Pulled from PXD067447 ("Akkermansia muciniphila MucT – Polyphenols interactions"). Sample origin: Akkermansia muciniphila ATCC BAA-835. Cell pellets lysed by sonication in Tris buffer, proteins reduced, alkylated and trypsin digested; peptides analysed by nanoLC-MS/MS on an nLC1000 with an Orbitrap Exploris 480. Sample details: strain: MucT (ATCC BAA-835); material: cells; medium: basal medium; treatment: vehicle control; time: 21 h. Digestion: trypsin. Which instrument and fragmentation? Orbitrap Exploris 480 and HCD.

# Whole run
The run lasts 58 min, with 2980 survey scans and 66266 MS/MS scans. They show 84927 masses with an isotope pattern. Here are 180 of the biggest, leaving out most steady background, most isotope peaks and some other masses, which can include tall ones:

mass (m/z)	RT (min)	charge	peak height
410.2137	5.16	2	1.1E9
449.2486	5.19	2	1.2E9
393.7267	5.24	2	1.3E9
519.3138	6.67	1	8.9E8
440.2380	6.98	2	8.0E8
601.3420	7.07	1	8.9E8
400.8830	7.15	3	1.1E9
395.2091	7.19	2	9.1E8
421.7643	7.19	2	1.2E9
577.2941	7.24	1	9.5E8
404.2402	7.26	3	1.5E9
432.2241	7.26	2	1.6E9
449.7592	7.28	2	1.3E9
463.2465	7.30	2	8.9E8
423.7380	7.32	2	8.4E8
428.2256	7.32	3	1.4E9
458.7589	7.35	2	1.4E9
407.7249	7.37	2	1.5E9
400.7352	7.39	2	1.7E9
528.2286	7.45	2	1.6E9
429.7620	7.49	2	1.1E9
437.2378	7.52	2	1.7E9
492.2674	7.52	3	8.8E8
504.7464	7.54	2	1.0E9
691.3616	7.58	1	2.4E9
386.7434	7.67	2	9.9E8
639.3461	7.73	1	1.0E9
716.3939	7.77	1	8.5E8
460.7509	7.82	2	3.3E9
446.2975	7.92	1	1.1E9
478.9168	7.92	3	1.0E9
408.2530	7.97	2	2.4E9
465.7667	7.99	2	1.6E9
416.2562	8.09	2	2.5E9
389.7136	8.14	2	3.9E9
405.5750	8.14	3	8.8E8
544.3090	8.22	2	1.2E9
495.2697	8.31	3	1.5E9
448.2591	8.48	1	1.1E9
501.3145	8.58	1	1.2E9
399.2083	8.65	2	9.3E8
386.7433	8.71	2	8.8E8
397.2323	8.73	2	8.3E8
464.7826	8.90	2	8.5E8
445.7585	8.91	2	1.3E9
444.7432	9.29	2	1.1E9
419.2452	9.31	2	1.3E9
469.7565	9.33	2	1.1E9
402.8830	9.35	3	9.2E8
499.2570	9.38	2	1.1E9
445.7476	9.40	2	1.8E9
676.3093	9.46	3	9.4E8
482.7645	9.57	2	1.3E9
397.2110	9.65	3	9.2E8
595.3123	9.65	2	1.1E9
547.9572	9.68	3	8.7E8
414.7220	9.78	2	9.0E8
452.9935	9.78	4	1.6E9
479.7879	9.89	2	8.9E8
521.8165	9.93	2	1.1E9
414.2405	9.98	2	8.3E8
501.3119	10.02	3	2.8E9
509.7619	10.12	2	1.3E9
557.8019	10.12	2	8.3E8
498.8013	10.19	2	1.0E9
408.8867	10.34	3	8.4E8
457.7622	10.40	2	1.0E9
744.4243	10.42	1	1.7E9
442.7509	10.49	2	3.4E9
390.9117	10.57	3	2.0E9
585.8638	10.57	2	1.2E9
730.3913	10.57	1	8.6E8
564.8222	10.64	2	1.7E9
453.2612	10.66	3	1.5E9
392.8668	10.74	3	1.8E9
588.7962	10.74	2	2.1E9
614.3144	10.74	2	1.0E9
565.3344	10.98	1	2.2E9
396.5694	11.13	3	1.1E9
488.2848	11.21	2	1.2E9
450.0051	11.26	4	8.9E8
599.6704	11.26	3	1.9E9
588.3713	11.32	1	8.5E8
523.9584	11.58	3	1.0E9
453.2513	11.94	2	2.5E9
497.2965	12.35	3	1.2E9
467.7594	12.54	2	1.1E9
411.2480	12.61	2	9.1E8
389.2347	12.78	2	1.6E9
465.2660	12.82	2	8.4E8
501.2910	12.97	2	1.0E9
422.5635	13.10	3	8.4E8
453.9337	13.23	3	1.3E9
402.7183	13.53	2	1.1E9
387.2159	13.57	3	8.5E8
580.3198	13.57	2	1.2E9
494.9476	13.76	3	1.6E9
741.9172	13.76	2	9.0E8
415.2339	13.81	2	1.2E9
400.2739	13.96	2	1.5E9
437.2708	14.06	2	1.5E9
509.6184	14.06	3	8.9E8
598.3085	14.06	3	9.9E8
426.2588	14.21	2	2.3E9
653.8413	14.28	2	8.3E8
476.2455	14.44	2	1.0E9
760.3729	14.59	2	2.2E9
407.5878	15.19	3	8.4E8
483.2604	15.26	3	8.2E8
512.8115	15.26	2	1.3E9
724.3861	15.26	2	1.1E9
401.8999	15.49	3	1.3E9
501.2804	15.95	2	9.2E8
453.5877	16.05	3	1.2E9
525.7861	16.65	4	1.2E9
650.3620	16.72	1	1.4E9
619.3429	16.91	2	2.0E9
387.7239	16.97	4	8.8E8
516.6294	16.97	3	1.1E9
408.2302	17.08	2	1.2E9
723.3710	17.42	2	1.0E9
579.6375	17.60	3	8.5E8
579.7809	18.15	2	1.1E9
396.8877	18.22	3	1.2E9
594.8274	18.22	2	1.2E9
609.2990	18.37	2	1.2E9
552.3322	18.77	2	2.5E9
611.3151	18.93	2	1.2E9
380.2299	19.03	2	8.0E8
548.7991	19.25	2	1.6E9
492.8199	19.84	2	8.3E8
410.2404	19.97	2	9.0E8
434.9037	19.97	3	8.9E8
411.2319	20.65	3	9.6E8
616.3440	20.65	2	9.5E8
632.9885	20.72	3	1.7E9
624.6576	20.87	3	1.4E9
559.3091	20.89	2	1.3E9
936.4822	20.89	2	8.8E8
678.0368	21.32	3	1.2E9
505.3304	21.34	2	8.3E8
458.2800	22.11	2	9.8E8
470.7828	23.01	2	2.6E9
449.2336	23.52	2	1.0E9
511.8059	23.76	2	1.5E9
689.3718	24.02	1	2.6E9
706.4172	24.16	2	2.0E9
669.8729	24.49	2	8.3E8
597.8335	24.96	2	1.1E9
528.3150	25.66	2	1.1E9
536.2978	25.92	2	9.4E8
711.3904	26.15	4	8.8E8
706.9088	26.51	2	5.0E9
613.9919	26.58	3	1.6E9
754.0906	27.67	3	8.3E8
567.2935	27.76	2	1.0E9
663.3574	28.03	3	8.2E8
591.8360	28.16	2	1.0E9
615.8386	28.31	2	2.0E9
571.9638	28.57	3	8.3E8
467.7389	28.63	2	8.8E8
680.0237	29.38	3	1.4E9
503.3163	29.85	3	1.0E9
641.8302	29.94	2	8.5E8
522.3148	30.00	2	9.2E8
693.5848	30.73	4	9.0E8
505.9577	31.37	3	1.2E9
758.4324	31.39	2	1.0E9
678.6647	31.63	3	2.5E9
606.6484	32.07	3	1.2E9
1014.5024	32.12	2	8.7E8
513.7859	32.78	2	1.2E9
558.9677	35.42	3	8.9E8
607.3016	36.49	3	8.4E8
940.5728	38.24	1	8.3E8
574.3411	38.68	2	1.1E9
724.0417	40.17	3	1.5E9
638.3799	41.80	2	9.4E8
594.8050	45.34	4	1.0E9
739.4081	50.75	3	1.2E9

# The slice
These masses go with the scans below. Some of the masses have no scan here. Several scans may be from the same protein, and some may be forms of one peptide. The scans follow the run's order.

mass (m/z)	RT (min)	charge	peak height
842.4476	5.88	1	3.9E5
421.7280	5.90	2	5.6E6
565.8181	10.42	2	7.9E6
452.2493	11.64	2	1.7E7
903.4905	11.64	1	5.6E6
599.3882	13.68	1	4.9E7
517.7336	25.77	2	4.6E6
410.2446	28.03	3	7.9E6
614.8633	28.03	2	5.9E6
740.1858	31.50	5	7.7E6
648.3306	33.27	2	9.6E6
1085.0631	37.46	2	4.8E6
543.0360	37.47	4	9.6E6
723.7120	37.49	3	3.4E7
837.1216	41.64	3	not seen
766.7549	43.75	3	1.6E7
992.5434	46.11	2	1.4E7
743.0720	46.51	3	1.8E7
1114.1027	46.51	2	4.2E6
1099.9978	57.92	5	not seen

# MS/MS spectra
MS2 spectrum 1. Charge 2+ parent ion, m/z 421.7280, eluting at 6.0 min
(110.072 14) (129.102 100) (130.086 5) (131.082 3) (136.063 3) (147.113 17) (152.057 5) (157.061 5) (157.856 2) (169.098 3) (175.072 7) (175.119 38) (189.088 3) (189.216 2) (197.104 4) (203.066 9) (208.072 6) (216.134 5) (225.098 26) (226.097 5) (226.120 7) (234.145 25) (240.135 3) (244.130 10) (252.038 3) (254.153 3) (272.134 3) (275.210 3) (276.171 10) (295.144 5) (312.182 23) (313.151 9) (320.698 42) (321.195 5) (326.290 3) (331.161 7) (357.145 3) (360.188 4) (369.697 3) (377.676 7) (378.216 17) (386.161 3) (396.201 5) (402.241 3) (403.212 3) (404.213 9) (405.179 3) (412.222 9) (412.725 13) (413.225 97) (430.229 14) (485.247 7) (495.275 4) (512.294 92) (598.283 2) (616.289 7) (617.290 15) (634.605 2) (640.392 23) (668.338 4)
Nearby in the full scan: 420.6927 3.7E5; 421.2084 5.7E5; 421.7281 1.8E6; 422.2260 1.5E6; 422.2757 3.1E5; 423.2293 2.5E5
Peptide matches:
* SDKVTHR | 0.99
From: Peptidase S15 (Amuc_1801, B2UN08)
Peak annotations: 413.225 = y(3) | 512.294 = y(4) | 320.698 = y(5)++ | 175.119 = y(1) | 640.392 = y(5) | 312.182 = y(2) | 378.216 = y(6)++ | 110.072 = imm H | 430.229 = b(4) | 412.725 = prec-H2O++ | 244.130 = int(DK) | 313.151 = b(3)-H2O | 412.222 = b(4)-H2O | 203.066 = b(2) | 331.161 = b(3) | 175.072 = a(2) | 216.134 = int(DK-CO) | 396.201 = y(3)-NH3 | 668.338 = b(6) | 369.697 = y(6)-NH3++

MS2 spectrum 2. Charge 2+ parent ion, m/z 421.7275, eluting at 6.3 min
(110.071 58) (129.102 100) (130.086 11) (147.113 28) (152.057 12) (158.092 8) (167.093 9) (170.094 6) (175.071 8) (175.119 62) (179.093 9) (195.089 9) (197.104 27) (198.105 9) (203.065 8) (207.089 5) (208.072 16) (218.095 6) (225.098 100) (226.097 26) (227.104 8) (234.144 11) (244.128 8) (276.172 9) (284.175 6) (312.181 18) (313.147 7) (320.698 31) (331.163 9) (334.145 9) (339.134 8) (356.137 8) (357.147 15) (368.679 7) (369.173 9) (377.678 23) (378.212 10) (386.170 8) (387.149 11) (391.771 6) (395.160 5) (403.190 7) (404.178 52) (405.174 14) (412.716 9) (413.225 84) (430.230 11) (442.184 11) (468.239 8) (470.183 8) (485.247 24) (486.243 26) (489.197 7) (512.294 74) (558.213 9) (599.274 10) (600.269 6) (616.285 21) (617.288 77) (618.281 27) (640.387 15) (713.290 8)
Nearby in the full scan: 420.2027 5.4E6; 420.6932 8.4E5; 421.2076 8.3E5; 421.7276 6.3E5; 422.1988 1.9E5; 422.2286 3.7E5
The same precursor as scan 1 and at about the same time. The peaks in common include scan 1's b(4), y(1), y(2), y(3), y(4), y(5), y(5)++ and y(6)++.
Peptide matches:
* SDKVTHR | 0.99
From: Peptidase S15 (Amuc_1801, B2UN08)
Peak annotations: 413.225 = y(3) | 512.294 = y(4) | 175.119 = y(1) | 110.071 = imm H | 320.698 = y(5)++ | 312.181 = y(2) | 640.387 = y(5) | 430.230 = b(4) | 378.212 = y(6)++ | 331.163 = b(3) | 203.065 = b(2) | 175.071 = a(2) | 158.092 = y(1)-NH3 | 313.147 = b(3)-H2O

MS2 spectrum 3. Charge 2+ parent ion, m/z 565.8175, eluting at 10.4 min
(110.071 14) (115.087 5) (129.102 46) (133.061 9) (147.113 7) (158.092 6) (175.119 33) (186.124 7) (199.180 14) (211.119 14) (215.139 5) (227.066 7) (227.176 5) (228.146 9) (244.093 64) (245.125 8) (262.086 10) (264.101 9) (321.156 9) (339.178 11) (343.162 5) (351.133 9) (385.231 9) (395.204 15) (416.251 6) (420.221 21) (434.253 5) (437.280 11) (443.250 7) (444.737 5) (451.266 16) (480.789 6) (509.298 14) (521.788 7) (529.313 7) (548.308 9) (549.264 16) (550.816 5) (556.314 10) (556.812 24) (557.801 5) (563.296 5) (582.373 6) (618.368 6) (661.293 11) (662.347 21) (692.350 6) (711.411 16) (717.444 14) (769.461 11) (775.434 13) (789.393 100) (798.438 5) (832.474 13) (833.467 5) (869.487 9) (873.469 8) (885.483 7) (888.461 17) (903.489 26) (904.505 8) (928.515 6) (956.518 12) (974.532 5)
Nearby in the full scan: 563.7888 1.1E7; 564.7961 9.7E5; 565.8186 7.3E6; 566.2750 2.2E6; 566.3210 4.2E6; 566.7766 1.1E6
Peptide matches:
* ARQILESASR | 0.99
From: Cytochrome C family protein (Amuc_0379, B2UNA6)
Peak annotations: 175.119 = y(1) | 903.489 = y(8) | 556.812 = prec-H2O++ | 662.347 = y(6) | 420.221 = y(4) | 549.264 = y(5) | 711.411 = b(6) | 211.119 = b(2)-NH3 | 775.434 = y(7) | 956.518 = b(9) | 339.178 = b(3)-NH3 | 869.487 = b(8) | 228.146 = b(2) | 245.125 = y(2)-NH3 | 443.250 = int(ILES) | 885.483 = y(8)-H2O | 521.788 = y(9)-NH3++ | 928.515 = a(9) | 158.092 = y(1)-NH3 | 582.373 = b(5)
Further peaks fit a co-eluting peptide: DQVPEEMRK (2+, m/z 566.27): 147.113 = y(1) | 244.093 = b(2) | 343.162 = b(3) | 434.253 = y(3) | 563.296 = y(4) | 789.393 = y(6) | 888.461 = y(7)

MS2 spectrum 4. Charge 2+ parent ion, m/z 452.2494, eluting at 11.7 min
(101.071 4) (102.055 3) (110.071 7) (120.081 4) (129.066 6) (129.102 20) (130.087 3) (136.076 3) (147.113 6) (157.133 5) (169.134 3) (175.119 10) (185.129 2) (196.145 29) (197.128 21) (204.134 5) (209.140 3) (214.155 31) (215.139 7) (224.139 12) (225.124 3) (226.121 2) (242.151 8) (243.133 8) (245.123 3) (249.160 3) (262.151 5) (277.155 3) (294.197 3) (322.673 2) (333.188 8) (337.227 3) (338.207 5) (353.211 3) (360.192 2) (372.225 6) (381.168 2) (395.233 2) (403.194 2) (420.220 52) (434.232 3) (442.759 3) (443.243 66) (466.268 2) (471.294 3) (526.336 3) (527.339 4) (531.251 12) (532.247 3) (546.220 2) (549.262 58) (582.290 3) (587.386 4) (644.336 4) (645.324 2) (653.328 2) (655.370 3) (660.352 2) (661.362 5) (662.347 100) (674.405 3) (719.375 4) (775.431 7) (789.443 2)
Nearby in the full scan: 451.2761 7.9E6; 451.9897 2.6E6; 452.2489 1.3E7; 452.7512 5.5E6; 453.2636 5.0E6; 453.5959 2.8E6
Compared with scan 3, the neutral mass is about 227.14 Da lighter. Recurring here: that scan's y(1), y(4), y(5), y(6) and y(7).
Peptide matches:
* QILESASR | 0.99
From: Cytochrome C family protein (Amuc_0379, B2UNA6)
Peak annotations: 662.347 = y(6) | 443.243 = prec-H2O++ | 549.262 = y(5) | 420.220 = y(4) | 214.155 = a(2) | 531.251 = y(5)-H2O | 224.139 = b(2)-H2O | 175.119 = y(1) | 242.151 = b(2) | 243.133 = int(LE) | 333.188 = y(3) | 775.431 = y(7) | 215.139 = int(LE-CO) | 338.207 = b(3)-NH3 | 262.151 = y(2) | 101.071 = a(1) | 644.336 = y(6)-H2O | 337.227 = b(3)-H2O | 245.123 = y(2)-NH3 | 102.055 = imm E | 225.124 = b(2)-NH3 | 322.673 = y(6)-H2O++ | 403.194 = y(4)-NH3 | 645.324 = y(6)-NH3 | 466.268 = b(4)-H2O

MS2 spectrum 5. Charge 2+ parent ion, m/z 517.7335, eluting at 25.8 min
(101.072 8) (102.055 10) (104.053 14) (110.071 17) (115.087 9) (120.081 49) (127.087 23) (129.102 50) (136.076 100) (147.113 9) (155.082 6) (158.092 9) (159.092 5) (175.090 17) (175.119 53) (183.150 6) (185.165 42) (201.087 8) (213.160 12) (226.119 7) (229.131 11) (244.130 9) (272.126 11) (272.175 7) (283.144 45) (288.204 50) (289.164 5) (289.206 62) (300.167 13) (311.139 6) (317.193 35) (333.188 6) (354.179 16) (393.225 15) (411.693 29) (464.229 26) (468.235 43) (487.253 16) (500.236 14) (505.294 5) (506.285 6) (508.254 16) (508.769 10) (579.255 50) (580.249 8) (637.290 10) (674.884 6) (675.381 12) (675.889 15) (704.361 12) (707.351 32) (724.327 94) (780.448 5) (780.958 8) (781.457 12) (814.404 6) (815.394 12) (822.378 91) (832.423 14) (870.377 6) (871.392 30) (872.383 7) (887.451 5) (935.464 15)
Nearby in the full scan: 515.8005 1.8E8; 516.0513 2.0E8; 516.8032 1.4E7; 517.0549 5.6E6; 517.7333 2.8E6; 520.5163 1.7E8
Peptide matches:
* YFSEDAFR | 0.99
From: Peptidase S15 (Amuc_1801, B2UN08)
Peak annotations: 136.076 = imm Y | 724.327 = y(6) | 175.119 = y(1) | 120.081 = imm F | 283.144 = a(2) | 871.392 = y(7) | 508.254 = y(4) | 393.225 = y(3) | 637.290 = y(5) | 102.055 = imm E | 158.092 = y(1)-NH3 | 311.139 = b(2)

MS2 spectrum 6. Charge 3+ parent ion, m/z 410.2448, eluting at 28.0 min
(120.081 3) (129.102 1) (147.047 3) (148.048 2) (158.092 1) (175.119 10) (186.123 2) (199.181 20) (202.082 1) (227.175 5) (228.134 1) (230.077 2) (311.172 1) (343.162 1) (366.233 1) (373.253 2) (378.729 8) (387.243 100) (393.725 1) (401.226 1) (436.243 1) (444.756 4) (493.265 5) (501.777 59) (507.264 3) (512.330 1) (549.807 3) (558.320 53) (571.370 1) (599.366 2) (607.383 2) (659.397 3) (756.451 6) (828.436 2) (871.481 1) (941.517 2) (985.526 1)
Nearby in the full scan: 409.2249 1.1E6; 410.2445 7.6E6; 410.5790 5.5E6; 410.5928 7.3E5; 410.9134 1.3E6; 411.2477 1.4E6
Peptide matches:
* LLNDPFRVVR | 0.99
From: Cytochrome C family protein (Amuc_0379, B2UNA6)
Peak annotations: 387.243 = y(6)++ | 501.777 = y(8)++ | 558.320 = y(9)++ | 199.181 = a(2) | 175.119 = y(1) | 378.729 = y(6)-NH3++ | 756.451 = y(6)-NH3 | 493.265 = y(8)-NH3++ | 227.175 = b(2) | 444.756 = y(7)++ | 659.397 = y(5)-NH3 | 549.807 = y(9)-NH3++ | 120.081 = imm F | 599.366 = int(PFRVV) | 230.077 = int(ND) | 373.253 = y(3) | 512.330 = y(4)-NH3 | 436.243 = y(7)-NH3++ | 202.082 = int(ND-CO) | 871.481 = y(7)-NH3 | 343.162 = int(LND) | 228.134 = int(LN) | 158.092 = y(1)-NH3 | 401.226 = int(PFR) | 985.526 = y(8)-NH3

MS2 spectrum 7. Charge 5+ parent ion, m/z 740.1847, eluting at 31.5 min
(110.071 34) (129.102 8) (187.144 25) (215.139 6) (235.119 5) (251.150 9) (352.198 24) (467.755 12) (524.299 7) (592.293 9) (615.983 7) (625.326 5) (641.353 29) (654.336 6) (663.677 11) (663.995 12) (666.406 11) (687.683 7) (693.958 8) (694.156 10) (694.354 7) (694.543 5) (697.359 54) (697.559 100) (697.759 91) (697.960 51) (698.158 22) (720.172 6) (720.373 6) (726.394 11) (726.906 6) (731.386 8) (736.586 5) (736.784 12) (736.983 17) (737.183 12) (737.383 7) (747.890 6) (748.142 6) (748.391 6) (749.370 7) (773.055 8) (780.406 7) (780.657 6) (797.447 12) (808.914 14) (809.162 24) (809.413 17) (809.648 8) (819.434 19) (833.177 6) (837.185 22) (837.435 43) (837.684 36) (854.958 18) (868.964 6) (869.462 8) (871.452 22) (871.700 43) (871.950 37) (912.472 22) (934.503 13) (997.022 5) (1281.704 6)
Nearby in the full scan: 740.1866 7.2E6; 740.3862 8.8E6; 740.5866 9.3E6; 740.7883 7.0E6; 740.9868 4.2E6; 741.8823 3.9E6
Peptide matches:
* TLHLDEGGFRLVINNGHDAGEAVPHLHMHLLAGR | 0.90
From: Histidine triad (HIT) protein (Amuc_0268, B2UMG2)
Peak annotations: 697.559 = y(32)^5 13C | 697.759 = y(32)^5 13C2 | 697.359 = y(32)^5 | 697.960 = y(32)^5 13C3 | 110.071 = imm H | 641.353 = y(11)++ | 187.144 = a(2) | 352.198 = b(3) | 912.472 = y(17)++ | 819.434 = y(15)++ | 854.958 = y(16)++ | 736.983 = prec-NH3^5 13C | 934.503 = y(8) | 467.755 = y(8)++ | 736.784 = prec-NH3^5 | 797.447 = y(7) | 737.183 = prec-NH3^5 13C2 | 663.677 = b(18)+++ | 666.406 = y(6) | 869.462 = b(16)++ 13C | 773.055 = b(22)+++ | 749.370 = b(21)+++ | 737.383 = prec-NH3^5 13C3 | 524.299 = y(9)++ | 1281.704 = y(11) | 654.336 = y(18)+++ | 215.139 = b(2) | 868.964 = b(16)++ | 625.326 = b(17)+++ | 736.586 = prec-H2O^5

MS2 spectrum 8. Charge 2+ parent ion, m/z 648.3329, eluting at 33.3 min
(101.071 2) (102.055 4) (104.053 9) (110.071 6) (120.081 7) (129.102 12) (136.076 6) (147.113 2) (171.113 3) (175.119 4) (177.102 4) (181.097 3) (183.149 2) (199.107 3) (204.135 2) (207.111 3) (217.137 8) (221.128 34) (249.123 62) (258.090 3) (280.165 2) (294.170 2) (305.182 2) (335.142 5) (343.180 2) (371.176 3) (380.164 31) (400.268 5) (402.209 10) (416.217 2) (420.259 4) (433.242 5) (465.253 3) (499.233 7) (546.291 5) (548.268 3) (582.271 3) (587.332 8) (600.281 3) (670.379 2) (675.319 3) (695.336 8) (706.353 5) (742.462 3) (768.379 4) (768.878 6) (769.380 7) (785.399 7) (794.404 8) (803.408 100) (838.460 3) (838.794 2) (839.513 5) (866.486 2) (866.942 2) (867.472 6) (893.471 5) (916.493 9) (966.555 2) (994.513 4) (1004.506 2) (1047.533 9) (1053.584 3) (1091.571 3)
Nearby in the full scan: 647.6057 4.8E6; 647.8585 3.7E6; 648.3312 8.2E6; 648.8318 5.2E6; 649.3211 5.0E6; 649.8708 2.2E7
Peptide matches:
* TFMIPGCIQTGK | 0.90
From: Twitching motility protein (Amuc_0165, B2ULW5)
Peak annotations: 803.408 = y(8) | 249.123 = b(2) | 221.128 = a(2) | 380.164 = b(3) | 129.102 = y(1)-H2O | 402.209 = y(8)++ | 104.053 = imm M | 916.493 = y(9) | 1047.533 = y(10) | 120.081 = imm F | 499.233 = int(PGCIQ) | 785.399 = y(8)-H2O | 706.353 = y(7) | 433.242 = y(4) | 371.176 = int(IPGC) | 600.281 = int(PGCIQT) | 258.090 = int(PGC) | 305.182 = y(3) | 101.071 = imm Q | 147.113 = y(1) | 416.217 = y(4)-NH3 | 204.135 = y(2)

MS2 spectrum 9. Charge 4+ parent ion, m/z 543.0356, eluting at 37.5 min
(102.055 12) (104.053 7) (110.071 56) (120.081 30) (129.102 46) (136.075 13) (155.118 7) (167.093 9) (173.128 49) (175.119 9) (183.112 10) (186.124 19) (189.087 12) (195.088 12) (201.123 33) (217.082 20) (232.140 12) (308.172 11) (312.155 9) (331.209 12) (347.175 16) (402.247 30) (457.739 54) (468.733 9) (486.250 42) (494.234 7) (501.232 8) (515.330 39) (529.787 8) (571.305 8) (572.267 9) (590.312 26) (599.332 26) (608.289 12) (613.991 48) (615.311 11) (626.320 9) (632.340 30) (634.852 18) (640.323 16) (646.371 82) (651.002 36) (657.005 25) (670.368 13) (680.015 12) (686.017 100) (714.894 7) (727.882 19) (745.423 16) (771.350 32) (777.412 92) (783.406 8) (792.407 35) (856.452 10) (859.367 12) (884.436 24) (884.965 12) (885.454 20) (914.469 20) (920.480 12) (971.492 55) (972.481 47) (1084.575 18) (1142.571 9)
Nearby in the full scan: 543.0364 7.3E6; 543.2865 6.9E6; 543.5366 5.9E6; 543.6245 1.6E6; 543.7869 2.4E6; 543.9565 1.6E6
Peptide matches:
* LSEAGKEDAALLGHMMLAVGR | 0.99
From: Histidine triad (HIT) protein (Amuc_0268, B2UMG2)
Peak annotations: 686.017 = y(20)+++ | 777.412 = y(7) | 646.371 = y(6) | 110.071 = imm H | 971.492 = y(9) | 457.739 = y(8)++ | 173.128 = a(2) | 613.991 = y(18)+++ | 486.250 = y(9)++ | 515.330 = y(5) | 792.407 = y(15)++ | 201.123 = b(2) | 402.247 = y(4) | 590.312 = y(17)+++ | 599.332 = y(11)++ | 657.005 = y(19)+++ | 884.436 = b(17)++ | 217.082 = int(SE) | 914.469 = y(8) | 727.882 = y(14)++ | 186.124 = int(GK) | 1084.575 = y(10) | 634.852 = y(12)++ | 670.368 = y(13)++ | 920.480 = y(18)++ | 189.087 = int(SE-CO) | 232.140 = y(2) | 102.055 = imm E | 884.965 = y(17)++ | 331.209 = y(3) | 195.088 = int(GH) | 308.172 = int(LGH) | 856.452 = y(16)++ | 183.112 = b(2)-H2O | 312.155 = b(3)-H2O | 175.119 = y(1) | 167.093 = int(GH-CO) | 783.406 = y(15)-H2O++ | 571.305 = y(16)+++ | 104.053 = imm M
Further peaks fit a co-eluting peptide: KLENFLIYNFPCK (3+, m/z 543.62): 347.175 = y(3) | 608.289 = y(5) | 632.340 = b(5) | 745.423 = b(6) | 771.350 = y(6)

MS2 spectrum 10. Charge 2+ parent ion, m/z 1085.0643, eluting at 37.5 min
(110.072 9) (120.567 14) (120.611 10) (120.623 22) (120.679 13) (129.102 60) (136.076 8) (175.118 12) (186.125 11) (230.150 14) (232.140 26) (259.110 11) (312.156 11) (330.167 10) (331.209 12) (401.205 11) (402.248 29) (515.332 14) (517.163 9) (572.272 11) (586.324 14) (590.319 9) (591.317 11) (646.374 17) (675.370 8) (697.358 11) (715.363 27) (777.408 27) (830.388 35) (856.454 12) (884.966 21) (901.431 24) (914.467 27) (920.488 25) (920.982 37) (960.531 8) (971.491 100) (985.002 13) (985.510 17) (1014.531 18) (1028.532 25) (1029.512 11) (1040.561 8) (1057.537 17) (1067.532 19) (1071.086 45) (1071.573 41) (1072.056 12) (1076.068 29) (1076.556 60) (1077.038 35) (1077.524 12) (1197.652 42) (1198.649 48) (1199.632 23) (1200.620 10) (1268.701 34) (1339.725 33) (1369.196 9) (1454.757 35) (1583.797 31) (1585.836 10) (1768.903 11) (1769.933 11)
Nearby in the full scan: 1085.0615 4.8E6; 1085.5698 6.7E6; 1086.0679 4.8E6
Same neutral mass as scan 9, at another charge and at about the same time. The peaks in common include that scan's y(5), y(6), y(7), y(8), y(9), y(16)++, y(17)++ and y(18)++.
Peptide matches:
* LSEAGKEDAALLGHMMLAVGR | 0.99
From: Histidine triad (HIT) protein (Amuc_0268, B2UMG2)
Peak annotations: 971.491 = y(9) | 1076.556 = prec-NH3++ | 1198.649 = b(12) | 1197.652 = y(11) | 920.982 = y(18)++ 13C | 830.388 = b(8) | 1454.757 = y(14) | 1268.701 = y(12) | 1339.725 = y(13) | 1583.797 = y(15) | 1076.068 = prec-H2O++ | 402.248 = y(4) | 777.408 = y(7) | 914.467 = y(8) | 715.363 = b(7) | 232.140 = y(2) | 920.488 = y(18)++ | 1028.532 = y(20)++ | 901.431 = b(9) | 884.966 = y(17)++ | 1067.532 = b(11)-H2O | 985.510 = y(19)++ 13C | 646.374 = y(6) | 515.332 = y(5) | 586.324 = b(6) | 985.002 = y(19)++ | 331.209 = y(3) | 856.454 = y(16)++ | 175.118 = y(1) | 312.156 = b(3)-H2O | 1768.903 = y(17) | 591.317 = b(12)-NH3++ | 186.125 = int(GK) | 697.358 = b(7)-H2O | 401.205 = b(4) | 330.167 = b(3) | 110.072 = imm H

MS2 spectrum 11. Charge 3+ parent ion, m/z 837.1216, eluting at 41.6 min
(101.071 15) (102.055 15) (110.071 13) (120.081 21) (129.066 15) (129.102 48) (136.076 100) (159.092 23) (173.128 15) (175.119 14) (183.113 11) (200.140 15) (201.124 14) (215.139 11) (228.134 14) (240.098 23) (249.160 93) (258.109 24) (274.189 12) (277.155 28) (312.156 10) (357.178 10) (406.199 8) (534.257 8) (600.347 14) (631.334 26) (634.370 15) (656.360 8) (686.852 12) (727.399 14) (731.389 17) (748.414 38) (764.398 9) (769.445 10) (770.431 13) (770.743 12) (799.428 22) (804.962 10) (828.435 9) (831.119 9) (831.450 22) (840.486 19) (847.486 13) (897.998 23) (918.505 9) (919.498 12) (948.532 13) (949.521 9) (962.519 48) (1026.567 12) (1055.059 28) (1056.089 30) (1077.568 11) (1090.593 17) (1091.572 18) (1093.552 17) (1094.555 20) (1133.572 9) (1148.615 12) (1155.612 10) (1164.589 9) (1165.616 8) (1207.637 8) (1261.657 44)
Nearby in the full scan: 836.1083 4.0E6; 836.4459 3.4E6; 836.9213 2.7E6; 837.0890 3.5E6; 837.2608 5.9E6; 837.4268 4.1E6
Against scan 10, the neutral mass is about 340.23 Da heavier. Recurring here: scan 10's y(1). Shifted by that mass, divided by the ion's charge: that scan's y(16)++ to 1026.567 (y(19)++ here), y(18)++ to 1090.593 (y(21)++ here).
Peptide matches:
* LSEAGKEDAALLGHMMLAVGRIAR | 0.90
From: Histidine triad (HIT) protein (Amuc_0268, B2UMG2)
Peak annotations: 962.519 = y(18)++ | 258.109 = int(EAG) | 897.998 = y(17)++ | 240.098 = int(EAG-H2O) | 831.450 = prec-NH3+++ | 799.428 = y(23)+++ | 840.486 = y(16)++ | 1090.593 = y(21)++ | 173.128 = a(2) | 102.055 = imm E | 175.119 = y(1) | 727.399 = y(21)+++ | 201.124 = b(2) | 228.134 = int(AVG) | 110.071 = imm H | 1026.567 = y(19)++ | 183.113 = b(2)-H2O | 804.962 = y(15)++ | 769.445 = y(14)++ | 312.156 = b(3)-H2O | 831.119 = prec-H2O+++ | 656.360 = y(12)++

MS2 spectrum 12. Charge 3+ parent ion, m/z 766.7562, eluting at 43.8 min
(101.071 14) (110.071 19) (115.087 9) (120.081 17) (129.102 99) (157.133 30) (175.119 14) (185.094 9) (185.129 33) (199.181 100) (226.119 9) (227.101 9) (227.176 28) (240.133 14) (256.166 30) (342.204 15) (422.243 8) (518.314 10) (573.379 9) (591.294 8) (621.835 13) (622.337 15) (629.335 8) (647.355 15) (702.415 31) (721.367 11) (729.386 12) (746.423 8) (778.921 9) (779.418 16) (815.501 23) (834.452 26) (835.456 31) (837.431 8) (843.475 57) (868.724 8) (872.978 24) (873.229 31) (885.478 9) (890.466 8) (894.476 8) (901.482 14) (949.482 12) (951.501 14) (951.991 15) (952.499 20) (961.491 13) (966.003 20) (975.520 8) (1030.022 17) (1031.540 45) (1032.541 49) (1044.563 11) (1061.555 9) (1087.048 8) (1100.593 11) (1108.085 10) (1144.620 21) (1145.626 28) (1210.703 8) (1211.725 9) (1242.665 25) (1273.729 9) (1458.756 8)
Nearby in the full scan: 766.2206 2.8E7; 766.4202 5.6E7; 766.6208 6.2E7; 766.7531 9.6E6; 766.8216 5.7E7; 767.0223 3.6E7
Peptide matches:
* ALAIEMLVNTPAIANC[Propionamide]IREGK | 0.35
From: Twitching motility protein (Amuc_0165, B2ULW5), if the peptide is right
Peak annotations: 129.102 = y(1)-H2O | 185.129 = b(2) | 835.456 = y(15)++ | 157.133 = a(2) | 256.166 = b(3) | 1145.626 = y(10) | 1242.665 = y(11) | 779.418 = y(14)++ 13C | 622.337 = y(11)++ 13C | 961.491 = y(8) | 621.835 = y(11)++ | 729.386 = y(13)++ | 778.921 = y(14)++ | 890.466 = y(7) | 629.335 = b(6)

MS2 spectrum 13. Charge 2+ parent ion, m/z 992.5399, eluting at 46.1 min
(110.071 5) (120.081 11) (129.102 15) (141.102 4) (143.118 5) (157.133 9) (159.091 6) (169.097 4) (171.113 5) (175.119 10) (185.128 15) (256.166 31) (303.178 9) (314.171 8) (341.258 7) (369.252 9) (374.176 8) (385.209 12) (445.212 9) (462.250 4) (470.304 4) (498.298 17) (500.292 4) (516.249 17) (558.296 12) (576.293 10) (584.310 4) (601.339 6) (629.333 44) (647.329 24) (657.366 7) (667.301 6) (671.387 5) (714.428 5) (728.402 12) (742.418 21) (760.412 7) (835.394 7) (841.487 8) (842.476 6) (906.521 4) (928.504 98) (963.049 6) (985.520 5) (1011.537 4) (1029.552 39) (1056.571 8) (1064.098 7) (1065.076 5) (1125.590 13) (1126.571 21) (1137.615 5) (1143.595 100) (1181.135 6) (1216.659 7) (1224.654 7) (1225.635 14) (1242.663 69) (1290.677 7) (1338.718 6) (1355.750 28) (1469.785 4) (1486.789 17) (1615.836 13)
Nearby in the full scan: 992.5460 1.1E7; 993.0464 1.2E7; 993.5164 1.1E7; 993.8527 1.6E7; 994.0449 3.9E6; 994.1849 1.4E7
Peptide matches:
* ALAIEMLVNTPAIANC[Propionamide]IR | 0.75
From: Twitching motility protein (Amuc_0165, B2ULW5), if the peptide is right
Peak annotations: 1143.595 = y(10) | 928.504 = y(8) | 1242.663 = y(11) | 629.333 = b(6) | 1029.552 = y(9) | 256.166 = b(3) | 1355.750 = y(12) | 647.329 = y(5) | 742.418 = b(7) | 1126.571 = y(10)-NH3 | 1486.789 = y(13) | 498.298 = b(5) | 185.128 = b(2) | 1225.635 = y(11)-NH3 | 1615.836 = y(14) | 1125.590 = y(10)-H2O | 175.119 = y(1) | 576.293 = y(4) | 445.212 = int(AIEM) | 369.252 = b(4) | 157.133 = a(2) | 841.487 = b(8) | 374.176 = int(IEM) | 1056.571 = b(10) | 314.171 = int(AIE) | 341.258 = a(4) | 760.412 = y(6) | 1338.718 = y(12)-NH3 | 601.339 = a(6) | 462.250 = y(3) | 1011.537 = y(9)-H2O | 141.102 = int(PA-CO) | 169.097 = int(PA)

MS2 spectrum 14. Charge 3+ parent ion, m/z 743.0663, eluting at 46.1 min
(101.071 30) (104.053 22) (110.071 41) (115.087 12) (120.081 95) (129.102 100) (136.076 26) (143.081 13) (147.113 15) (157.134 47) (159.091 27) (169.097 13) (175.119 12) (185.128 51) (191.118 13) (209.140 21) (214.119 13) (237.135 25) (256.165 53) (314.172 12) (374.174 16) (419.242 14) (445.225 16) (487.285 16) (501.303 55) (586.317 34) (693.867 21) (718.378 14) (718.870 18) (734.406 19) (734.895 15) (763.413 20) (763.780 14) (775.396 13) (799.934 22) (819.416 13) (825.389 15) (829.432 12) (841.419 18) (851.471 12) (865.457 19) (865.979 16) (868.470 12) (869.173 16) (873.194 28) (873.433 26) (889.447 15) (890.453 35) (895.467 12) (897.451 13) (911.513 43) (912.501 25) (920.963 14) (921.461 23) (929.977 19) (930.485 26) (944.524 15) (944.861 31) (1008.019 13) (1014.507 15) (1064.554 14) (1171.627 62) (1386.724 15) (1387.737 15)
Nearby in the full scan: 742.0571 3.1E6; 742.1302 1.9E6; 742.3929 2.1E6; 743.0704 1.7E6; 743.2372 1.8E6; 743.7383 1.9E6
Peptide matches:
* ALAIEMLVNTPAIANCIREGK | 0.90
From: Twitching motility protein (Amuc_0165, B2ULW5)
Peak annotations: 129.102 = y(1)-H2O | 1171.627 = y(11) | 256.165 = b(3) | 185.128 = b(2) | 157.134 = a(2) | 890.453 = y(8) | 586.317 = y(11)++ | 873.433 = y(8)-NH3 | 930.485 = y(17)++ 13C | 921.461 = y(17)-NH3++ | 799.934 = y(15)++ | 104.053 = imm M | 693.867 = y(13)++ | 929.977 = y(17)++ | 865.457 = y(16)++ | 374.174 = int(IEM) | 147.113 = y(1) | 1387.737 = y(13) 13C | 1386.724 = y(13) | 920.963 = y(17)-H2O++ | 819.416 = y(7) | 314.172 = int(AIE)

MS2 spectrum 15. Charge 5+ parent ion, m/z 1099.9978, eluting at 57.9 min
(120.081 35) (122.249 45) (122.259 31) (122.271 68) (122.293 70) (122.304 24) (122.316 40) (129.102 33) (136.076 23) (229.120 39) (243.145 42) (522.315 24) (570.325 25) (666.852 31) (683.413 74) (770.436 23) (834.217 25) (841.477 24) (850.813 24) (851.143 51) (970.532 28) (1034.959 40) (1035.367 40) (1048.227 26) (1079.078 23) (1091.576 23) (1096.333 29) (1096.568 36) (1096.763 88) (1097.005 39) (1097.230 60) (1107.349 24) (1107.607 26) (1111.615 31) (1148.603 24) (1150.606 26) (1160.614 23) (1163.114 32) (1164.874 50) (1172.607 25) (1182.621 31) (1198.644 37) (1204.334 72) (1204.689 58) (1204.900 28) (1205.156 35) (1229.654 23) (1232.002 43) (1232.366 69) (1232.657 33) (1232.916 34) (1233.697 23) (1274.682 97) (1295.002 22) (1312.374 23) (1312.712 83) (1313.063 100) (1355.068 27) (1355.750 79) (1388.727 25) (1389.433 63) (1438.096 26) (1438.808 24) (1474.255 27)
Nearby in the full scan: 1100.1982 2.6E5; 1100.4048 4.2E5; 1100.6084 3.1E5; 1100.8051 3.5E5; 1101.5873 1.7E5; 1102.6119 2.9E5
Peptide matches: unassigned

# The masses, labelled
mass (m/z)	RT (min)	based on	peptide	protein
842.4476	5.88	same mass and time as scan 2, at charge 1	SDKVTHR	Peptidase S15 (B2UN08)
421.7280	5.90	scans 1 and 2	SDKVTHR	Peptidase S15 (B2UN08)
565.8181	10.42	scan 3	ARQILESASR	Cytochrome C family protein (B2UNA6)
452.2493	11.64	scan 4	QILESASR	Cytochrome C family protein (B2UNA6)
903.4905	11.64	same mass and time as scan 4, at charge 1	QILESASR	Cytochrome C family protein (B2UNA6)
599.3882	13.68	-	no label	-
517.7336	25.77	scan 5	YFSEDAFR	Peptidase S15 (B2UN08)
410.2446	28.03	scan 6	LLNDPFRVVR	Cytochrome C family protein (B2UNA6)
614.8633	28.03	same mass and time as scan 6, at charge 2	LLNDPFRVVR	Cytochrome C family protein (B2UNA6)
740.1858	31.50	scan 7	TLHLDEGGFRLVINNGHDAGEAVPHLHMHLLAGR	Histidine triad (HIT) protein (B2UMG2)
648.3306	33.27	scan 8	TFMIPGCIQTGK	Twitching motility protein (B2ULW5)
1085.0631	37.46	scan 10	LSEAGKEDAALLGHMMLAVGR	Histidine triad (HIT) protein (B2UMG2)
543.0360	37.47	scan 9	LSEAGKEDAALLGHMMLAVGR	Histidine triad (HIT) protein (B2UMG2)
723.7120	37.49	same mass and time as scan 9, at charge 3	LSEAGKEDAALLGHMMLAVGR	Histidine triad (HIT) protein (B2UMG2)
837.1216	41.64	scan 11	LSEAGKEDAALLGHMMLAVGRIAR	Histidine triad (HIT) protein (B2UMG2)
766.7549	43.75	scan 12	ALAIEMLVNTPAIANC[Propionamide]IREGK (only a guess)	Twitching motility protein (B2ULW5), if the peptide is right
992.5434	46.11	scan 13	ALAIEMLVNTPAIANC[Propionamide]IR (uncertain)	Twitching motility protein (B2ULW5), if the peptide is right
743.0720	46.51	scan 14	ALAIEMLVNTPAIANCIREGK	Twitching motility protein (B2ULW5)
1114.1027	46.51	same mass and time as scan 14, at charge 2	ALAIEMLVNTPAIANCIREGK	Twitching motility protein (B2ULW5)
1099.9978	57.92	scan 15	no label	-

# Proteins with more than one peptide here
- Scans 1, 2 and 5: 2 peptides of Peptidase S15 (Amuc_1801, B2UN08). These scans cover residues 53-59 and 310-317 of its 359 residues.
- Scans 3, 4 and 6: 3 peptides of Cytochrome C family protein (Amuc_0379, B2UNA6). These scans cover residues 542-551 and 755-764 of its 767 residues.
- Scans 7, 9, 10 and 11: 3 peptides of Histidine triad (HIT) protein (Amuc_0268, B2UMG2). These scans cover residues 50-107 of its 114 residues.
- Scans 8 and 14: 2 peptides of Twitching motility protein (Amuc_0165, B2ULW5). These scans cover residues 286-318 of its 360 residues. Scans 12 and 13 may belong here too.